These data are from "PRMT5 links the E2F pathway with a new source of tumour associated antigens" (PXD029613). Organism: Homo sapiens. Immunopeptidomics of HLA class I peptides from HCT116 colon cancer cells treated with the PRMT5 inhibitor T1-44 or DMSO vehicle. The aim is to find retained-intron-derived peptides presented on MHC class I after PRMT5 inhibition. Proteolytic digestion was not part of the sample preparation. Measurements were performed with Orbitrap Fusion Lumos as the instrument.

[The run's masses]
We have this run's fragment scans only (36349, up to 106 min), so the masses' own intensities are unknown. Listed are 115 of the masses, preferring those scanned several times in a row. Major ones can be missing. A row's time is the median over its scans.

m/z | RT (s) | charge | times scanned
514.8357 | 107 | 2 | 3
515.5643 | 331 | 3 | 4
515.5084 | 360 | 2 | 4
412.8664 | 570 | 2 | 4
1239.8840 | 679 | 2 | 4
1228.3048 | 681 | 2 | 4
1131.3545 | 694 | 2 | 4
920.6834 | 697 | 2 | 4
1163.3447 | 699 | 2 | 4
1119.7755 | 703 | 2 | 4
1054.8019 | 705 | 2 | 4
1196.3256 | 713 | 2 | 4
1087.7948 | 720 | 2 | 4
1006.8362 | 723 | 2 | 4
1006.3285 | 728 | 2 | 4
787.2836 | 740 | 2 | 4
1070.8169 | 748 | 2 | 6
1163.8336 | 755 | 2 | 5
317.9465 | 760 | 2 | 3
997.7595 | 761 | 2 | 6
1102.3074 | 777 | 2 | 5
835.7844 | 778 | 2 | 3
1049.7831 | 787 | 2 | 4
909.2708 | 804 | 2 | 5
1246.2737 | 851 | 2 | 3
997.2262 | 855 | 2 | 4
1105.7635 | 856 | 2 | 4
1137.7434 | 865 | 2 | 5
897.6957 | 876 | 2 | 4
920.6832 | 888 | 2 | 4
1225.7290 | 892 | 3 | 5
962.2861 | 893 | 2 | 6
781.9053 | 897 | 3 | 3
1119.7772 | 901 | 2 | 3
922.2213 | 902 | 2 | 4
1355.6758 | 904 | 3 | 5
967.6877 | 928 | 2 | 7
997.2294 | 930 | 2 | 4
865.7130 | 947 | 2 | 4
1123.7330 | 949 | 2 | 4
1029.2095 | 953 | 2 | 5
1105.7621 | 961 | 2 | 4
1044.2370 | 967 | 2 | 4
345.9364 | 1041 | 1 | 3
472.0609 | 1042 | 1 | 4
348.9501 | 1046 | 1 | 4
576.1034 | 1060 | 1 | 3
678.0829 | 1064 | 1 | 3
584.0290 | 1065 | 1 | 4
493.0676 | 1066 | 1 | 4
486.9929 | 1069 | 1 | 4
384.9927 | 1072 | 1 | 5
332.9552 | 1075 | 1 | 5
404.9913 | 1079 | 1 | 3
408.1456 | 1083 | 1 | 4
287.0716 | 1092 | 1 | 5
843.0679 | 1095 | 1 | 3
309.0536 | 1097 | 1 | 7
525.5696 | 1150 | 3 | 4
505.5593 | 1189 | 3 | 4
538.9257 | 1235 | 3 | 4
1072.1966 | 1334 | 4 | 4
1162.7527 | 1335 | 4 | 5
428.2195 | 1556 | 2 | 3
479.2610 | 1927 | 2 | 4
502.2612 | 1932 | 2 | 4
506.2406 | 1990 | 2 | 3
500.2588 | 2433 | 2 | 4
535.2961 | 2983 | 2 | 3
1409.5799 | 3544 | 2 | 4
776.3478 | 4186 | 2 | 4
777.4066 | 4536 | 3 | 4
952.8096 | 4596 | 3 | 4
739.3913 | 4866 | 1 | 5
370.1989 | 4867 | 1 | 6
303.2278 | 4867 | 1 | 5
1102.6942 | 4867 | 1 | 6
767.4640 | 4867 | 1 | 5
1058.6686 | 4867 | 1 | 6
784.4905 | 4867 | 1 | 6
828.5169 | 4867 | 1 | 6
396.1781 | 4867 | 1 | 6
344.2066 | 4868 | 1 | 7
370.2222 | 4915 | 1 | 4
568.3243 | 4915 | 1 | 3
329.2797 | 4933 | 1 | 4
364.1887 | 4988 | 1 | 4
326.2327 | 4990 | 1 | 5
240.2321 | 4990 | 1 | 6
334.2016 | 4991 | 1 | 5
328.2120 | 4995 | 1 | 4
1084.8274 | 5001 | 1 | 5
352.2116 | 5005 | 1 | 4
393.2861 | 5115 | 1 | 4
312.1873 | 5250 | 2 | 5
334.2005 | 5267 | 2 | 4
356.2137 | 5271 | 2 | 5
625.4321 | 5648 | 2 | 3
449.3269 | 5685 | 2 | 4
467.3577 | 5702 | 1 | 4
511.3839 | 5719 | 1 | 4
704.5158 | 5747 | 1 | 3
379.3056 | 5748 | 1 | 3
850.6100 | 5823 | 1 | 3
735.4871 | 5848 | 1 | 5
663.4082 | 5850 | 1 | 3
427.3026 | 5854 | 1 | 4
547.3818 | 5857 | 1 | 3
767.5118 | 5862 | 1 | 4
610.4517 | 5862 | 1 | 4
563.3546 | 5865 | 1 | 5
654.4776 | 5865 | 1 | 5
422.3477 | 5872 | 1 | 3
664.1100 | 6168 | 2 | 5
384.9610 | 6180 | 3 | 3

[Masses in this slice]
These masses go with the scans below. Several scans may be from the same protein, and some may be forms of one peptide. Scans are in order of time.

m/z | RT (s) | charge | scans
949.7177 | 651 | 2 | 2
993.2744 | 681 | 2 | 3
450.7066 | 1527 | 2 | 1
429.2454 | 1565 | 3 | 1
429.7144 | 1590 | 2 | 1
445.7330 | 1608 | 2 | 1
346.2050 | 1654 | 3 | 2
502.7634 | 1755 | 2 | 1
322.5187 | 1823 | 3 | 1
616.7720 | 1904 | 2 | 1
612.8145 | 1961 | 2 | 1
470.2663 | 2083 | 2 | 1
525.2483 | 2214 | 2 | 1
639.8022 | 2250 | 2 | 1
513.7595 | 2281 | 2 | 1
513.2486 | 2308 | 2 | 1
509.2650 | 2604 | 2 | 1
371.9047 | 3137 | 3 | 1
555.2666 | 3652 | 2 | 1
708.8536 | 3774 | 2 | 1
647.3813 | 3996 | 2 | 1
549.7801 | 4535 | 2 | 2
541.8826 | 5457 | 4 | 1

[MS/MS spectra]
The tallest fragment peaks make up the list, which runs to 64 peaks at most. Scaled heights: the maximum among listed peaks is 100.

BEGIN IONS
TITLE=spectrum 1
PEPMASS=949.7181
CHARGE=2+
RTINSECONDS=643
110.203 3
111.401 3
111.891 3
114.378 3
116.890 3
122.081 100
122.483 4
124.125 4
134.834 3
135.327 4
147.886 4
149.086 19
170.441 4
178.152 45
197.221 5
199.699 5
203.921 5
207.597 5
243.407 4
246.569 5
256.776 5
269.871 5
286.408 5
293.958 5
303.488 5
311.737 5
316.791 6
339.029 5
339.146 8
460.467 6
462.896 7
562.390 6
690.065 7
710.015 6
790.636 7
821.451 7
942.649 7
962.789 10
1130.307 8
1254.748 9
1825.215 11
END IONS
Fragment assignments: no ion series assigned
Peptide call: not identified

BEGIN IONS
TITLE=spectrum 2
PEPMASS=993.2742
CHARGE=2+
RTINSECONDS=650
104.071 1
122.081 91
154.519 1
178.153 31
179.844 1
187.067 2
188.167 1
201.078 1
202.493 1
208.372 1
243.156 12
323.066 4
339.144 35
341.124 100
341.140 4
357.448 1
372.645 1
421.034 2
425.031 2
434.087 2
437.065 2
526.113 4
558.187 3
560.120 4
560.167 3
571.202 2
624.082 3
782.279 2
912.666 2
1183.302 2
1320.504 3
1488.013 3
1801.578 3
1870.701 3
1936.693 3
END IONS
Fragment assignments: no ion series assigned
Peptide call: not identified

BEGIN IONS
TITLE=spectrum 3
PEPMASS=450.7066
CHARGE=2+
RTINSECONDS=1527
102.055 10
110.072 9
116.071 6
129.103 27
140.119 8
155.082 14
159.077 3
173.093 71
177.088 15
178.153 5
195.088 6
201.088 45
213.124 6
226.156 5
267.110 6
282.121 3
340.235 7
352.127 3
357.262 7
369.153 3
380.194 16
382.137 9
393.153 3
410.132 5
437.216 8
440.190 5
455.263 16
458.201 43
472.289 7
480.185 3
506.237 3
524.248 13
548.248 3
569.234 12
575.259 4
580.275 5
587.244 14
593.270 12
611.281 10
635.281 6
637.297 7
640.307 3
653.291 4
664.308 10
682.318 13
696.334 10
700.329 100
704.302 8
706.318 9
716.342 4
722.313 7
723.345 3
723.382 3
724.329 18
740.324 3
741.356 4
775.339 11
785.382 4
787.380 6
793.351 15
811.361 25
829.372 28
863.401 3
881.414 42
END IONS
Fragment assignments: imm(E) 102.055, imm(H) 110.072, y_2-H2O 159.077, a_2 173.093, y_2 177.088, int HG 195.088, b_2 201.088, int EH 267.110, int HGS 282.121, int HGSS 369.153, int LEH 380.194, int LEHG 437.216, y_5-H2O 440.190, y_5 458.201, y_6-H2O 569.234, b_5 580.275, y_6 587.244, b_6 637.297, y_7-H2O 682.318, a_7 696.334, y_7 700.329, b_7-H2O 706.318, b_7 724.329, b_8-H2O 793.351, b_8 811.361, y_8 829.372
Peptide call: AELEHGSSA - confident, 99%
Source protein: Neuronal pentraxin receptor (NPTXR, O95502)

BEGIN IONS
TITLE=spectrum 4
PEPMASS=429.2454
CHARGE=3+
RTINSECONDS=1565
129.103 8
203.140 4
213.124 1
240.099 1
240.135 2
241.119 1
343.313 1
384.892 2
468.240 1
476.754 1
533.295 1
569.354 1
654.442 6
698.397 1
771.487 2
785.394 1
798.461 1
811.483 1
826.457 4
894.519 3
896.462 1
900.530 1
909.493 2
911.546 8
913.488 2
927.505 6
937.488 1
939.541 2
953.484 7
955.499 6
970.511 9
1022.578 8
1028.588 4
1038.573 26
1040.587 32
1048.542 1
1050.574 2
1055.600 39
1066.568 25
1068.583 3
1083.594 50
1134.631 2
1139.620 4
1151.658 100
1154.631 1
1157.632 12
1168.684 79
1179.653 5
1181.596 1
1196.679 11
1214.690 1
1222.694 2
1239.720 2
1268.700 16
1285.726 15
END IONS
Fragment assignments: y_2 203.140, b_2-H2O 240.135, b_2-NH3 241.119, b_8-H2O++ 476.754, b_9-H2O++ 533.295, y_7 771.487, b_6 785.394, b_7-NH3 896.462, y_8 900.530, b_7 913.488, b_8-NH3 953.484, b_8 970.511, y_9 1028.588, a_9 1055.600, b_9-NH3 1066.568, b_9 1083.594, y_10-H2O 1139.620, y_10 1157.632, a_10 1168.684, b_10-NH3 1179.653, b_10 1196.679, p 1285.726
Peptide call: KEQENRKGLIA - confident, 99%
Source protein: Parkinson disease protein 7 (PARK7, Q99497)

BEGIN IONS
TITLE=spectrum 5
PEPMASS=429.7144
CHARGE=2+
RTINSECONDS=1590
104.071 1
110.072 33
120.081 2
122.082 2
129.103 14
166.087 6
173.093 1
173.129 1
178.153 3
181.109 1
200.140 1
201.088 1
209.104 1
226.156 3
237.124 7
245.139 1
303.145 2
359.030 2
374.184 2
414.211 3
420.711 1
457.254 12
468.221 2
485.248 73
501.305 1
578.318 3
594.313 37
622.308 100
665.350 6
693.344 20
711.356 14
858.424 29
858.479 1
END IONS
Fragment assignments: imm(H) 110.072, imm(F) 120.081, y_1 166.087, int AH-CO 181.109, int AH 209.104, y_2 237.124, b_6-NH3++ 303.145, y_3 374.184, b_4 414.211, p-H2O++ 420.711, a_5 457.254, b_5-NH3 468.221, b_5 485.248, a_6 594.313, b_6 622.308, a_7 665.350, b_7 693.344, p 858.424
Peptide call: REGAAHAF - confident, 99%
Source protein: F-actin-capping protein subunit alpha-1 (CAPZA1, P52907) (or a close relative)

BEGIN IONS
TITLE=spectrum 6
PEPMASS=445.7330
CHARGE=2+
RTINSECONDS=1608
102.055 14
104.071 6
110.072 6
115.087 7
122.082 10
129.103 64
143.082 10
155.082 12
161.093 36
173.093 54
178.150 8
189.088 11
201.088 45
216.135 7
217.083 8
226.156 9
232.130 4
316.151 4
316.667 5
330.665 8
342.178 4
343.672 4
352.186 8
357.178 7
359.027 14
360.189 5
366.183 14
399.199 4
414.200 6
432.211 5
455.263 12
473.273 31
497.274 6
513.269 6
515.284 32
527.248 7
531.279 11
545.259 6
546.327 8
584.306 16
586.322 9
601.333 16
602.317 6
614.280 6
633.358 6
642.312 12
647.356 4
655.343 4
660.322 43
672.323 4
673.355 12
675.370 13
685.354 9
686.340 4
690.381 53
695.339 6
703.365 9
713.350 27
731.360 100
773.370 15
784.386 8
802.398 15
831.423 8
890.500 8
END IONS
Fragment assignments: imm(E) 102.055, a_2 173.093, b_2 201.088, int GSSK 360.189, y_5 546.327, y_6 633.358, b_7-H2O 655.343, b_7 673.355, y_7 690.381, b_8-NH3 784.386, y_8-NH3 802.398
Peptide call: AEGSSKIQA - confident, 99%
Source protein: ELL-associated factor 1 (EAF1, Q96JC9)

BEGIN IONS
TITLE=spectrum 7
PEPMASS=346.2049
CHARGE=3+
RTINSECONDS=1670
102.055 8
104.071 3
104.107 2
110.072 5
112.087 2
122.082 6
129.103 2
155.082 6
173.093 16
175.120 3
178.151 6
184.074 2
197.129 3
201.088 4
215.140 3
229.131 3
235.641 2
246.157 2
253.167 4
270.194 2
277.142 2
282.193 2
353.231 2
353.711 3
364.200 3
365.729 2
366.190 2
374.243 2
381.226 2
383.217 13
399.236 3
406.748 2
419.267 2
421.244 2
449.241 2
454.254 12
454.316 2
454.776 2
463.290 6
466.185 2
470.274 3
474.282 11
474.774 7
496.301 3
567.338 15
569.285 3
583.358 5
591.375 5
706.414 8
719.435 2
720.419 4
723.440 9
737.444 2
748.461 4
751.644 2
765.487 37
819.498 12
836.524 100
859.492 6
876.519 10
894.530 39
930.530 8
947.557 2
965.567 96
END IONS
Fragment assignments: imm(E) 102.055, imm(H) 110.072, imm(R-NH3) 112.087, a_2 173.093, b_2 201.088, y_2-NH3 229.131, b_4++ 235.641, y_2 246.157, int LR 270.194, y_6-NH3++ 353.711, y_3-NH3 366.190, int ELR-H2O 381.226, y_3 383.217, int ELR 399.236, y_4 454.254, int LRLA 454.316, b_4 470.274, b_8++ 474.282, y_8-NH3++ 474.774, y_5 567.338, b_5 583.358, y_6-NH3 706.414, y_6 723.440, y_7-NH3 819.498, y_7 836.524, b_8-NH3 930.530, b_8 947.557, y_8 965.567
Peptide call: AELRLAHRA - confident, 99%
Source protein: TMF-regulated nuclear protein 1 (TRNP1, Q6NT89)

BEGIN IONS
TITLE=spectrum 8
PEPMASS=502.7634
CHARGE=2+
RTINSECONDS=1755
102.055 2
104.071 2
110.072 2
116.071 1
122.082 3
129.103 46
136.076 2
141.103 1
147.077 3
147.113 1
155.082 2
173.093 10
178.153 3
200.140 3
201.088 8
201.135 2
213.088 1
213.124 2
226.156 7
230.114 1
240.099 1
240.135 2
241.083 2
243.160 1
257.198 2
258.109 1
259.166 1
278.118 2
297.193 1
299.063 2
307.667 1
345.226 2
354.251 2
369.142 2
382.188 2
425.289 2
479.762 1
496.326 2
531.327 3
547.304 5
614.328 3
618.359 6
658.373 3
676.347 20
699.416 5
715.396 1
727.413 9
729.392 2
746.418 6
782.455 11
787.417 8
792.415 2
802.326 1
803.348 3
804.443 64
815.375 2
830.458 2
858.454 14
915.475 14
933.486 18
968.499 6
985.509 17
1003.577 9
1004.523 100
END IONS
Fragment assignments: imm(E) 102.055, y_1 147.077, a_2 173.093, b_2 201.088, y_2 278.118, b_6++ 307.667, y_4 547.304, b_6 614.328, a_7 699.416, b_7 727.413, y_7-NH3 787.417, y_7 804.443, a_8 830.458, b_8 858.454, y_8-H2O 915.475, y_8 933.486, p 1004.523
Peptide call: AESAVRLMQ - confident, 98%
Source protein: DnaJ homolog subfamily C member 11 (DNAJC11, Q9NVH1)

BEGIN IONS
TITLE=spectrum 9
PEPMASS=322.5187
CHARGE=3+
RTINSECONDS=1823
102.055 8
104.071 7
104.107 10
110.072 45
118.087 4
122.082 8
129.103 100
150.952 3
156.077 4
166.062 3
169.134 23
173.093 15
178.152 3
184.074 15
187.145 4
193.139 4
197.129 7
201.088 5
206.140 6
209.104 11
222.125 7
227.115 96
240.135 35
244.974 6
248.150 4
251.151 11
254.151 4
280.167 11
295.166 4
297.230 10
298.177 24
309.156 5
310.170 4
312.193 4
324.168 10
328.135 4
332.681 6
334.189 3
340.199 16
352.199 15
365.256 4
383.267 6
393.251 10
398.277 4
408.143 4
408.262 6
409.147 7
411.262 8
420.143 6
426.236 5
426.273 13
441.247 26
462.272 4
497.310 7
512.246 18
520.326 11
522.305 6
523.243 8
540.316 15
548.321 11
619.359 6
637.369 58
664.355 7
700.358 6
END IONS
Fragment assignments: imm(E) 102.055, imm(H) 110.072, a_2 173.093, b_2 201.088, y_2-H2O 209.104, y_2 227.115, b_5-H2O++ 254.151, int PVT-H2O 280.167, int PVT 298.177, int TIH-H2O 334.189, y_3 340.199, int TIH 352.199, int PVTI 411.262, b_4 426.236, int KPVT 426.273, y_4 441.247, y_5-H2O 522.305, y_5 540.316, int PVTIH 548.321, y_6-H2O 619.359, y_6 637.369
Peptide call: AEKPVTIHA - confident, 99%
Source protein: Insulin-like growth factor 2 mRNA-binding protein 2 (IGF2BP2, Q9Y6M1)

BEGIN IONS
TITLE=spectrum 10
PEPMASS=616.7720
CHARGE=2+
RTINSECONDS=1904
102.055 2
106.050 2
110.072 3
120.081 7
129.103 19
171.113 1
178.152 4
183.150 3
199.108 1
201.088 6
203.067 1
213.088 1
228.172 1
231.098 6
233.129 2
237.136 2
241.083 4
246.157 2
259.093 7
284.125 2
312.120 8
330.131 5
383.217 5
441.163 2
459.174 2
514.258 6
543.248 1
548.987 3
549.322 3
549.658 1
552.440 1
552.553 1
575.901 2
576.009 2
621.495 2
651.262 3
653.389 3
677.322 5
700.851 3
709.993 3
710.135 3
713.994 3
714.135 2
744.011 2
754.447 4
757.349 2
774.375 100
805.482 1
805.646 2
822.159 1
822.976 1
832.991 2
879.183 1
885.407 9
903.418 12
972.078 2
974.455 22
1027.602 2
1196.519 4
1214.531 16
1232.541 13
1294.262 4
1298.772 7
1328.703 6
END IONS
Fragment assignments: a_1 102.055, imm(H) 110.072, int EA 201.088, a_2 231.098, b_2-H2O 241.083, y_2 246.157, b_2 259.093, b_3-H2O 312.120, b_3 330.131, y_3 383.217, b_4-H2O 441.163, b_4 459.174, y_4 514.258, y_9-H2O++ 543.248, y_5 677.322, y_6-NH3 757.349, y_6 774.375, y_7-H2O 885.407, y_7 903.418, y_8 974.455, p 1232.541
Peptide call: EEAEPYMHRA - confident, 99%
Source protein: Serine/threonine-protein kinase TAO2 (TAOK2, Q9UL54)

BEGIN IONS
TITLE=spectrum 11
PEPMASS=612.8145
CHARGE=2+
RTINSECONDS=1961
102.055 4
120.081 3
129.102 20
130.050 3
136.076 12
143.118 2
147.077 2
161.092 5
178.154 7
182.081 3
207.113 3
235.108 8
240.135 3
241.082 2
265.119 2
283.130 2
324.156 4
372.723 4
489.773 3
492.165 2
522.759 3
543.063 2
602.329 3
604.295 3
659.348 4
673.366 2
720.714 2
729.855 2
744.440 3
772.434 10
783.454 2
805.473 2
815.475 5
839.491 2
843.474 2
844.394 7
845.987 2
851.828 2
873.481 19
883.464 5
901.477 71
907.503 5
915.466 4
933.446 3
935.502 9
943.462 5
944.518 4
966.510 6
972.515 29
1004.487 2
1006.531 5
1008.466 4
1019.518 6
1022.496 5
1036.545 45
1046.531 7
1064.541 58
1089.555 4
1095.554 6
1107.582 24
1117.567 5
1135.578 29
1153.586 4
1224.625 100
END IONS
Fragment assignments: imm(E) 102.055, imm(Y) 136.076, y_2 161.092, y_3 324.156, b_5 602.329, b_6 659.348, a_7 744.440, b_7 772.434, a_8 873.481, b_8-H2O 883.464, b_8 901.477, a_9 1036.545, b_9-H2O 1046.531, b_9 1064.541, a_10 1107.582, b_10-H2O 1117.567, b_10 1135.578, p 1224.625
Peptide call: REKSTGLEYAA - confident, 99%
Source protein: Death-associated protein kinase 2 (DAPK2, Q9UIK4)

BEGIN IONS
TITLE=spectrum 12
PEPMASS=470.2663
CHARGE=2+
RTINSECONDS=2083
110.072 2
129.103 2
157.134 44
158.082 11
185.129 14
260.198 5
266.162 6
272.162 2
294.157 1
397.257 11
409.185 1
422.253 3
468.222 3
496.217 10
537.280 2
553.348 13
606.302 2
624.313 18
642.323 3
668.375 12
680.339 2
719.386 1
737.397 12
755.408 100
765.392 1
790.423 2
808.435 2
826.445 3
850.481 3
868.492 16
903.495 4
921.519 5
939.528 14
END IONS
Fragment assignments: imm(H) 110.072, a_2 157.134, b_2 185.129, y_2 260.198, int HK 266.162, b_3 272.162, int GVH 294.157, y_3 397.257, int DGVH 409.185, int GVHK 422.253, y_5 553.348, y_6 668.375, b_7 680.339, y_7-H2O 737.397, y_7 755.408, b_8-H2O 790.423, b_8 808.435, y_8-H2O 850.481, y_8 868.492, p 939.528
Peptide call: ALSDGVHKI - confident, 99%
Source protein: Fas apoptotic inhibitory molecule 1 (FAIM, Q9NVQ4)

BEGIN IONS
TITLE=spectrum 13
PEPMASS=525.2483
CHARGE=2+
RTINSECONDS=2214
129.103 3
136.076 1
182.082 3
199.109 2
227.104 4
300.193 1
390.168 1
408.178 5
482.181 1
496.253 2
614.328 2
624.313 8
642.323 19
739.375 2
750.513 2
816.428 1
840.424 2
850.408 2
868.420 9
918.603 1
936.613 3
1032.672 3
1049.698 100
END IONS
Fragment assignments: imm(Y) 136.076, y_1 182.082, y_3-H2O 390.168, y_3 408.178, b_4-H2O 496.253, a_5 614.328, b_5-H2O 624.313, b_5 642.323, b_6 739.375, a_7 840.424, b_7-H2O 850.408, b_7 868.420
Peptide call: EERVQPEY - fairly confident, 90%
Source protein: RAB6A-GEF complex partner protein 2 (RGP1, Q92546)

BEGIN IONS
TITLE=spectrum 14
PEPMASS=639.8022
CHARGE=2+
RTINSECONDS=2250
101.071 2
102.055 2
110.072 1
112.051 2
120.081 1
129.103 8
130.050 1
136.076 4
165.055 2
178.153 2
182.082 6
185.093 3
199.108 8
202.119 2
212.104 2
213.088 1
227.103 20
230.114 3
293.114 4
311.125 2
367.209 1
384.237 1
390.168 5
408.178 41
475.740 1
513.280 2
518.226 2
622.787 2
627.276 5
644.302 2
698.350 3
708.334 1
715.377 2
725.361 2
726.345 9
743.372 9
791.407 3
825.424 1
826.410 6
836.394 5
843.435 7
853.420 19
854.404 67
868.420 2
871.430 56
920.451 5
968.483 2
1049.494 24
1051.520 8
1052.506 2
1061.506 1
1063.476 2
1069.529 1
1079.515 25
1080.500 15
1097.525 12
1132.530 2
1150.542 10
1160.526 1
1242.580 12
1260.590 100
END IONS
Against scan 13, the neutral mass is about 229.11 Da heavier. The peaks in common include that scan's y_1 and y_3. Moved by the same mass: that scan's b_5 to 871.430 (b_7 here), b_6 to 968.483 (b_8 here), b_7 to 1097.525 (b_9 here).
Fragment assignments: a_1 101.071, imm(E) 102.055, imm(Y) 136.076, y_1 182.082, int PE-CO 199.108, a_2 202.119, b_2-H2O 212.104, b_2-NH3 213.088, int PE 227.103, b_2 230.114, y_2-H2O 293.114, y_2 311.125, int RVQ 384.237, y_3-H2O 390.168, y_3 408.178, b_8-H2O++ 475.740, int ERVQ 513.280, y_4-H2O 518.226, b_5-NH3 627.276, b_5 644.302, a_6 715.377, b_6-H2O 725.361, b_6-NH3 726.345, b_6 743.372, y_6 791.407, a_7 843.435, b_7-H2O 853.420, b_7-NH3 854.404, b_7 871.430, y_7 920.451, b_8 968.483, y_8 1049.494, a_9 1069.529, b_9-H2O 1079.515, b_9-NH3 1080.500, b_9 1097.525, y_9-H2O 1132.530, y_9 1150.542
Peptide call: QTEERVQPEY - confident, 99%
Source protein: RAB6A-GEF complex partner protein 2 (RGP1, Q92546)

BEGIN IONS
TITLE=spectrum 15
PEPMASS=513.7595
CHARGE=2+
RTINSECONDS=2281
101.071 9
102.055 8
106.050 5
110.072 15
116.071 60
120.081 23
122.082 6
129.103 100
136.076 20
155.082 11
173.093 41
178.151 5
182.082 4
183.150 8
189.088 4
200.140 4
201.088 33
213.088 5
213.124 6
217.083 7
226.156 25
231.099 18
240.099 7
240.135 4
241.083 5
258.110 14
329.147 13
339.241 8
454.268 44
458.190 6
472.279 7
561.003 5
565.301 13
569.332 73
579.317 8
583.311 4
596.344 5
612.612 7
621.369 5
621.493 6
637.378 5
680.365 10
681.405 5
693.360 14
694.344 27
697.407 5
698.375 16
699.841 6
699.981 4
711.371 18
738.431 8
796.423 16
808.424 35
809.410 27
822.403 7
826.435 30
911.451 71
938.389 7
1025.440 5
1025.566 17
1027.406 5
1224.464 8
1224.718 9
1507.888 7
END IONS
Fragment assignments: imm(Q) 101.071, imm(E) 102.055, y_1 116.071, a_2 173.093, b_2 201.088, y_2-H2O 213.088, int PK 226.156, y_2 231.099, int EQ-H2O 240.099, int EQ 258.110, b_3 329.147, int PKI 339.241, y_4-H2O 454.268, b_4 458.190, y_4 472.279, y_5 569.332, y_6-H2O 680.365, y_6 698.375, b_7 796.423, y_7-H2O 808.424, y_7-NH3 809.410, y_7 826.435, b_8 911.451
Peptide call: AEQEPKIDP - confident, 99%
Source protein: Mediator of RNA polymerase II transcription subunit 13 (MED13, Q9UHV7)

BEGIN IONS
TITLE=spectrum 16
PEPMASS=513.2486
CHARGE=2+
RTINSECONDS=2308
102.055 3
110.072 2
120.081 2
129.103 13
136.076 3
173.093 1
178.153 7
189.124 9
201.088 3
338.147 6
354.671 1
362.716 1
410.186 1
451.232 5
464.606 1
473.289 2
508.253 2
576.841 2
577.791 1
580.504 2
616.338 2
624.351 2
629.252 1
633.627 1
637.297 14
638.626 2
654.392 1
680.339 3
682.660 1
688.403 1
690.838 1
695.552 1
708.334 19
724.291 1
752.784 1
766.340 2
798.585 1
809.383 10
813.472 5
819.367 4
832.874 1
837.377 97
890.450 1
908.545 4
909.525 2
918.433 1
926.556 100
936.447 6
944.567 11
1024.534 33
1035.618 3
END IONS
Fragment assignments: imm(E) 102.055, imm(H) 110.072, a_2 173.093, y_2 189.124, b_2 201.088, b_3 338.147, b_7++ 354.671, b_8-H2O++ 410.186, b_4 451.232, b_5 508.253, b_6 637.297, a_7 680.339, b_7 708.334, a_8 809.383, b_8-H2O 819.367, b_8 837.377, b_9-H2O 918.433, b_9 936.447
Peptide call: AEHLGEAEVA - confident, 99%
Source protein: Mannosyl-oligosaccharide glucosidase (MOGS, Q13724)

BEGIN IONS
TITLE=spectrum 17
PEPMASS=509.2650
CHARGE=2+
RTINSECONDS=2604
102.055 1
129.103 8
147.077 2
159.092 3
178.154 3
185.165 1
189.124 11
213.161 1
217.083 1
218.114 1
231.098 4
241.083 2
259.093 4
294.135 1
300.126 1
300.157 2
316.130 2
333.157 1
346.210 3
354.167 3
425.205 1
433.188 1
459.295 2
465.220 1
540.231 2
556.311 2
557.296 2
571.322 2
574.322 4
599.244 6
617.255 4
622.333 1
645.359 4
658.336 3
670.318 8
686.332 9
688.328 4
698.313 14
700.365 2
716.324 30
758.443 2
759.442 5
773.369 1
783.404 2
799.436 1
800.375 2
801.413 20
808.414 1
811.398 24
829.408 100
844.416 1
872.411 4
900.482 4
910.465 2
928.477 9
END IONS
Fragment assignments: a_1 102.055, int VL-CO 185.165, y_2 189.124, int VL 213.161, int ES 217.083, a_2 231.098, b_2-H2O 241.083, b_2 259.093, b_5-H2O++ 300.126, b_5-H2O 599.244, b_5 617.255, a_6 688.328, b_6-H2O 698.313, b_6 716.324, y_7 759.442, a_7 801.413, b_7-H2O 811.398, b_7 829.408, a_8 900.482, b_8-H2O 910.465, b_8 928.477
Peptide call: EESRDVLVA - confident, 98%
Source protein: Calcium-dependent secretion activator 2 (CADPS2, Q86UW7)

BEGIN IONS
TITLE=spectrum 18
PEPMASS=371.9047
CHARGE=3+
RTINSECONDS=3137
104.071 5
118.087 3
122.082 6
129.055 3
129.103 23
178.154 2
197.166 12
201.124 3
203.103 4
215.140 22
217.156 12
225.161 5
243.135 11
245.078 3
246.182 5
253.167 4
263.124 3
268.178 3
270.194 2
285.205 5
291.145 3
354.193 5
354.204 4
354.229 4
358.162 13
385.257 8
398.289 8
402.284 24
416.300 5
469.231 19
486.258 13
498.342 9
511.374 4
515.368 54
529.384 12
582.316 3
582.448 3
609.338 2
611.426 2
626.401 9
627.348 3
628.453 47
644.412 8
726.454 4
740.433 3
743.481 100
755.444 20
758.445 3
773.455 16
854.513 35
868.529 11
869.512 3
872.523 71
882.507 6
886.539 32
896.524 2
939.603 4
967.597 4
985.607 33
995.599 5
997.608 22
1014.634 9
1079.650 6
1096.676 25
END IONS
Fragment assignments: y_1 118.087, int LE-CO 215.140, b_2-NH3 225.161, int LE 243.135, int ED 245.078, y_2 246.182, int LR 270.194, int RK 285.205, b_3-NH3 354.204, int LED 358.162, y_3-NH3 385.257, int LRK 398.289, y_3 402.284, b_4-NH3 469.231, b_4 486.258, y_4-NH3 498.342, int LLRK 511.374, y_4 515.368, b_5-NH3 582.316, y_5-NH3 611.426, y_5 628.453, y_6-NH3 726.454, y_6 743.481, y_7-H2O 854.513, b_7 868.529, y_7 872.523, y_8-H2O 967.597, y_8 985.607
Peptide call: KLEDLLRKV - confident, 99%
Source protein: X-ray repair cross-complementing protein 6 (XRCC6, P12956)

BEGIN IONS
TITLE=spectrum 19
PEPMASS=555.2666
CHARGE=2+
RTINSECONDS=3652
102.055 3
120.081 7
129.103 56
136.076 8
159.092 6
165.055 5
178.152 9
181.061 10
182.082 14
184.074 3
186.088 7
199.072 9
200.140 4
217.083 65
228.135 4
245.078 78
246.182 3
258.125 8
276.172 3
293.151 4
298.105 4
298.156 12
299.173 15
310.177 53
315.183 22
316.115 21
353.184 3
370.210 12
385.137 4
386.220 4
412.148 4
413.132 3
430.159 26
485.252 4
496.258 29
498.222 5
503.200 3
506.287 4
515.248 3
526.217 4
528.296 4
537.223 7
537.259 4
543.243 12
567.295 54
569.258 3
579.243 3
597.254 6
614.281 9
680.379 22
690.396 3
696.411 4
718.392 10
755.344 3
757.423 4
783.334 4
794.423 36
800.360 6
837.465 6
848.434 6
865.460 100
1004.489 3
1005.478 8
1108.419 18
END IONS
Fragment assignments: imm(E) 102.055, imm(Y) 136.076, imm(W) 159.092, y_1 182.082, int AN 186.088, int NI-CO 200.140, a_2 217.083, int NI 228.135, b_2 245.078, int AW 258.125, y_2-NH3 293.151, b_3-H2O 298.105, int ANI 299.173, y_2 310.177, int WK 315.183, b_3 316.115, int ANIA 370.210, int AWK 386.220, b_4-H2O 412.148, b_4-NH3 413.132, b_4 430.159, int NIAW 485.252, y_3 496.258, a_5 515.248, b_5-NH3 526.217, b_5 543.243, y_4 567.295, b_6-NH3 597.254, b_6 614.281, y_5 680.379, b_7-NH3 783.334, y_6 794.423, b_7 800.360, y_7-NH3 848.434, y_7 865.460
Peptide call: DEANIAWKY - confident, 99%
Source protein: Mediator of RNA polymerase II transcription subunit 13 (MED13, Q9UHV7)

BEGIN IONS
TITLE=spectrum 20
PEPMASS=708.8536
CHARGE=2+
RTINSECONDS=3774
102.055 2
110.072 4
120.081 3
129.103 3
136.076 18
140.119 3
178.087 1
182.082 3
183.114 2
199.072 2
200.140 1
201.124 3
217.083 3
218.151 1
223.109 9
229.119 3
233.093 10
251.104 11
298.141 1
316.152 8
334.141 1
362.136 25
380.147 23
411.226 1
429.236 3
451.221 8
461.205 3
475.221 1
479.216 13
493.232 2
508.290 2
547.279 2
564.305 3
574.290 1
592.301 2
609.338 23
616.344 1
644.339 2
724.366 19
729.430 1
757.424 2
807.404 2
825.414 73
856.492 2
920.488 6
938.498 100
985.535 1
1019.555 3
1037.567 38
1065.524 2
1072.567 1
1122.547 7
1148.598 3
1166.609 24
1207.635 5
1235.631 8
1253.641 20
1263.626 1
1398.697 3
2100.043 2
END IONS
Fragment assignments: imm(E) 102.055, imm(Y) 136.076, y_1 182.082, int SE-H2O 199.072, int EV-CO 201.124, int SE 217.083, a_2 223.109, int EV 229.119, b_2-H2O 233.093, b_2 251.104, int SEV-H2O 298.141, int SEV 316.152, b_3-H2O 362.136, b_3 380.147, int SEVL 429.236, a_4 451.221, b_4-H2O 461.205, b_4 479.216, y_4 508.290, a_5 564.305, b_5-H2O 574.290, b_5 592.301, y_5 609.338, y_6 724.366, y_7-H2O 807.404, y_7 825.414, y_8-H2O 920.488, y_8 938.498, y_9-H2O 1019.555, y_9 1037.567, b_9 1065.524, b_10 1122.547, y_10-H2O 1148.598, y_10 1166.609, a_11 1207.635, b_11 1235.631, y_11 1253.641
Peptide call: YSEVLTDTRGLY - confident, 99%
Source protein: Proline-rich protein 7 (PRR7, Q8TB68)

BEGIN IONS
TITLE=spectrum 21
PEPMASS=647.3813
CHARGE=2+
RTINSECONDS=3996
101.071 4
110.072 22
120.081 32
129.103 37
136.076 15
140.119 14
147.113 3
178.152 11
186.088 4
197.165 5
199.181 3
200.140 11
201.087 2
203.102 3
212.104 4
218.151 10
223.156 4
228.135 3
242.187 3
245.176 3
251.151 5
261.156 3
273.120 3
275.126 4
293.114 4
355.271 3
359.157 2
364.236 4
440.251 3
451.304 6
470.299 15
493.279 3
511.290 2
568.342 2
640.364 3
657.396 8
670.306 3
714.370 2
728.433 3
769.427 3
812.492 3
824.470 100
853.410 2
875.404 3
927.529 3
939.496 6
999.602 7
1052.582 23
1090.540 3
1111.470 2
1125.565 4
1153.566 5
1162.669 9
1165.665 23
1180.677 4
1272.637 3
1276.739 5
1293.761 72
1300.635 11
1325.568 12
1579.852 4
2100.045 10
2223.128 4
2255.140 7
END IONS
Fragment assignments: imm(Y) 136.076, b_2 242.187, b_3 355.271, b_4 470.299, y_6 824.470, y_7 939.496, b_8 999.602, y_8 1052.582, b_9 1162.669, y_9 1165.665, p 1293.761
Peptide call: KLLDPRIYYI - confident, 99%
Source protein: MAL-like protein (MALL, Q13021)

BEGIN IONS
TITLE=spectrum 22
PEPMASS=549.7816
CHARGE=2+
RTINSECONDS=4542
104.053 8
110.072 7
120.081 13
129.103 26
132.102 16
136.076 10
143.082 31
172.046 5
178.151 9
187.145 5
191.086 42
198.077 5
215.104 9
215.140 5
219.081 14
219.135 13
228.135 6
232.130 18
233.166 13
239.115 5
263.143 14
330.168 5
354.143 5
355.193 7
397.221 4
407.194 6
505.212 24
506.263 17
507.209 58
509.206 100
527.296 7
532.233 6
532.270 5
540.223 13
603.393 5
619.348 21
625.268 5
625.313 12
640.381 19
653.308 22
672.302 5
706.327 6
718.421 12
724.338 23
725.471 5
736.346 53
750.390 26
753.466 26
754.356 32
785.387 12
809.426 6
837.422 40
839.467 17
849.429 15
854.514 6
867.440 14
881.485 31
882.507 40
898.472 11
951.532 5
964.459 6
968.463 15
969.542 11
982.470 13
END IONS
Fragment assignments: imm(H) 110.072, y_2-NH3 215.104, y_2 232.130, b_2 239.115, b_3 354.143, b_4 540.223, a_5 625.313, b_5 653.308, b_6-H2O 736.346, b_6 754.356, b_7-H2O 849.429, b_7 867.440, b_8-NH3 964.459
Peptide call: HTDWLTLNV - confident, 99%
Source protein: BTB/POZ domain-containing protein KCTD9 (KCTD9, Q7L273)

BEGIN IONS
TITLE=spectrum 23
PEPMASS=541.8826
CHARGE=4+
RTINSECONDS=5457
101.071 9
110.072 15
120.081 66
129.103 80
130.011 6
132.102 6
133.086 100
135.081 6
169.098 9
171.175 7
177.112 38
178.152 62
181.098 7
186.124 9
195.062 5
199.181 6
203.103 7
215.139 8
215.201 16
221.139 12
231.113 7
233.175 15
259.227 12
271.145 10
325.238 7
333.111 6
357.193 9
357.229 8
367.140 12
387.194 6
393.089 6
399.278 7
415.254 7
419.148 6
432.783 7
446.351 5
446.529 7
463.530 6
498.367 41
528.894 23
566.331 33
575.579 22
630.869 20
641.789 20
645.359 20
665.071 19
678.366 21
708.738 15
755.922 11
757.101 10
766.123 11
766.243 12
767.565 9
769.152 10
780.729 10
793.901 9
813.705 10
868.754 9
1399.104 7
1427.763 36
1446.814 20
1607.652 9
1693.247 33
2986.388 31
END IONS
Fragment assignments: no ion series assigned
Peptide call: none found

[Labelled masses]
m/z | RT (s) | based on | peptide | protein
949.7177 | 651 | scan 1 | unassigned | -
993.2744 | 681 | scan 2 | unassigned | -
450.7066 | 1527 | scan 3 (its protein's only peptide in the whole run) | AELEHGSSA | NPTXR (rests on one peptide)
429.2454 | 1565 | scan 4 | KEQENRKGLIA | PARK7
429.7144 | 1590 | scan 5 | REGAAHAF | CAPZA1 (or a close relative)
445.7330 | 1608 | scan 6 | AEGSSKIQA | EAF1
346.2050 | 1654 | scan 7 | AELRLAHRA | TRNP1
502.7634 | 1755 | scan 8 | AESAVRLMQ | DNAJC11
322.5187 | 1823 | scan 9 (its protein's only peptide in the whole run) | AEKPVTIHA | IGF2BP2 (rests on one peptide)
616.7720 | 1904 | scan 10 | EEAEPYMHRA | TAOK2
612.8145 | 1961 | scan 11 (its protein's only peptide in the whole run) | REKSTGLEYAA | DAPK2 (rests on one peptide)
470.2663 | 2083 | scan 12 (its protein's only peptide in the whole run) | ALSDGVHKI | FAIM (rests on one peptide)
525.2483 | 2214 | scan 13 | EERVQPEY | RGP1
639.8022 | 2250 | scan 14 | QTEERVQPEY | RGP1
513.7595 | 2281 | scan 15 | AEQEPKIDP | MED13
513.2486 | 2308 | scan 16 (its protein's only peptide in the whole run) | AEHLGEAEVA | MOGS (rests on one peptide)
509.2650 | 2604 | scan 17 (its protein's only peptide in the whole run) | EESRDVLVA | CADPS2 (rests on one peptide)
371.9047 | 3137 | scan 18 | KLEDLLRKV | XRCC6
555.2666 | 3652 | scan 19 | DEANIAWKY | MED13
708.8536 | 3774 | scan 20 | YSEVLTDTRGLY | PRR7
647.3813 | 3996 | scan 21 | KLLDPRIYYI | MALL
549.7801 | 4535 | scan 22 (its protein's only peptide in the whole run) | HTDWLTLNV | KCTD9 (rests on one peptide)
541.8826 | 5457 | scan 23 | unassigned | -

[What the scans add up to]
- Scans 13 and 14: 2 peptides of RAB6A-GEF complex partner protein 2 (RGP1, Q92546). These scans cover residues 260-269 of its 391 residues.
- Scans 15 and 19: 2 peptides of Mediator of RNA polymerase II transcription subunit 13 (MED13, Q9UHV7). These scans cover residues 609-617 and 689-697 of its 2174 residues.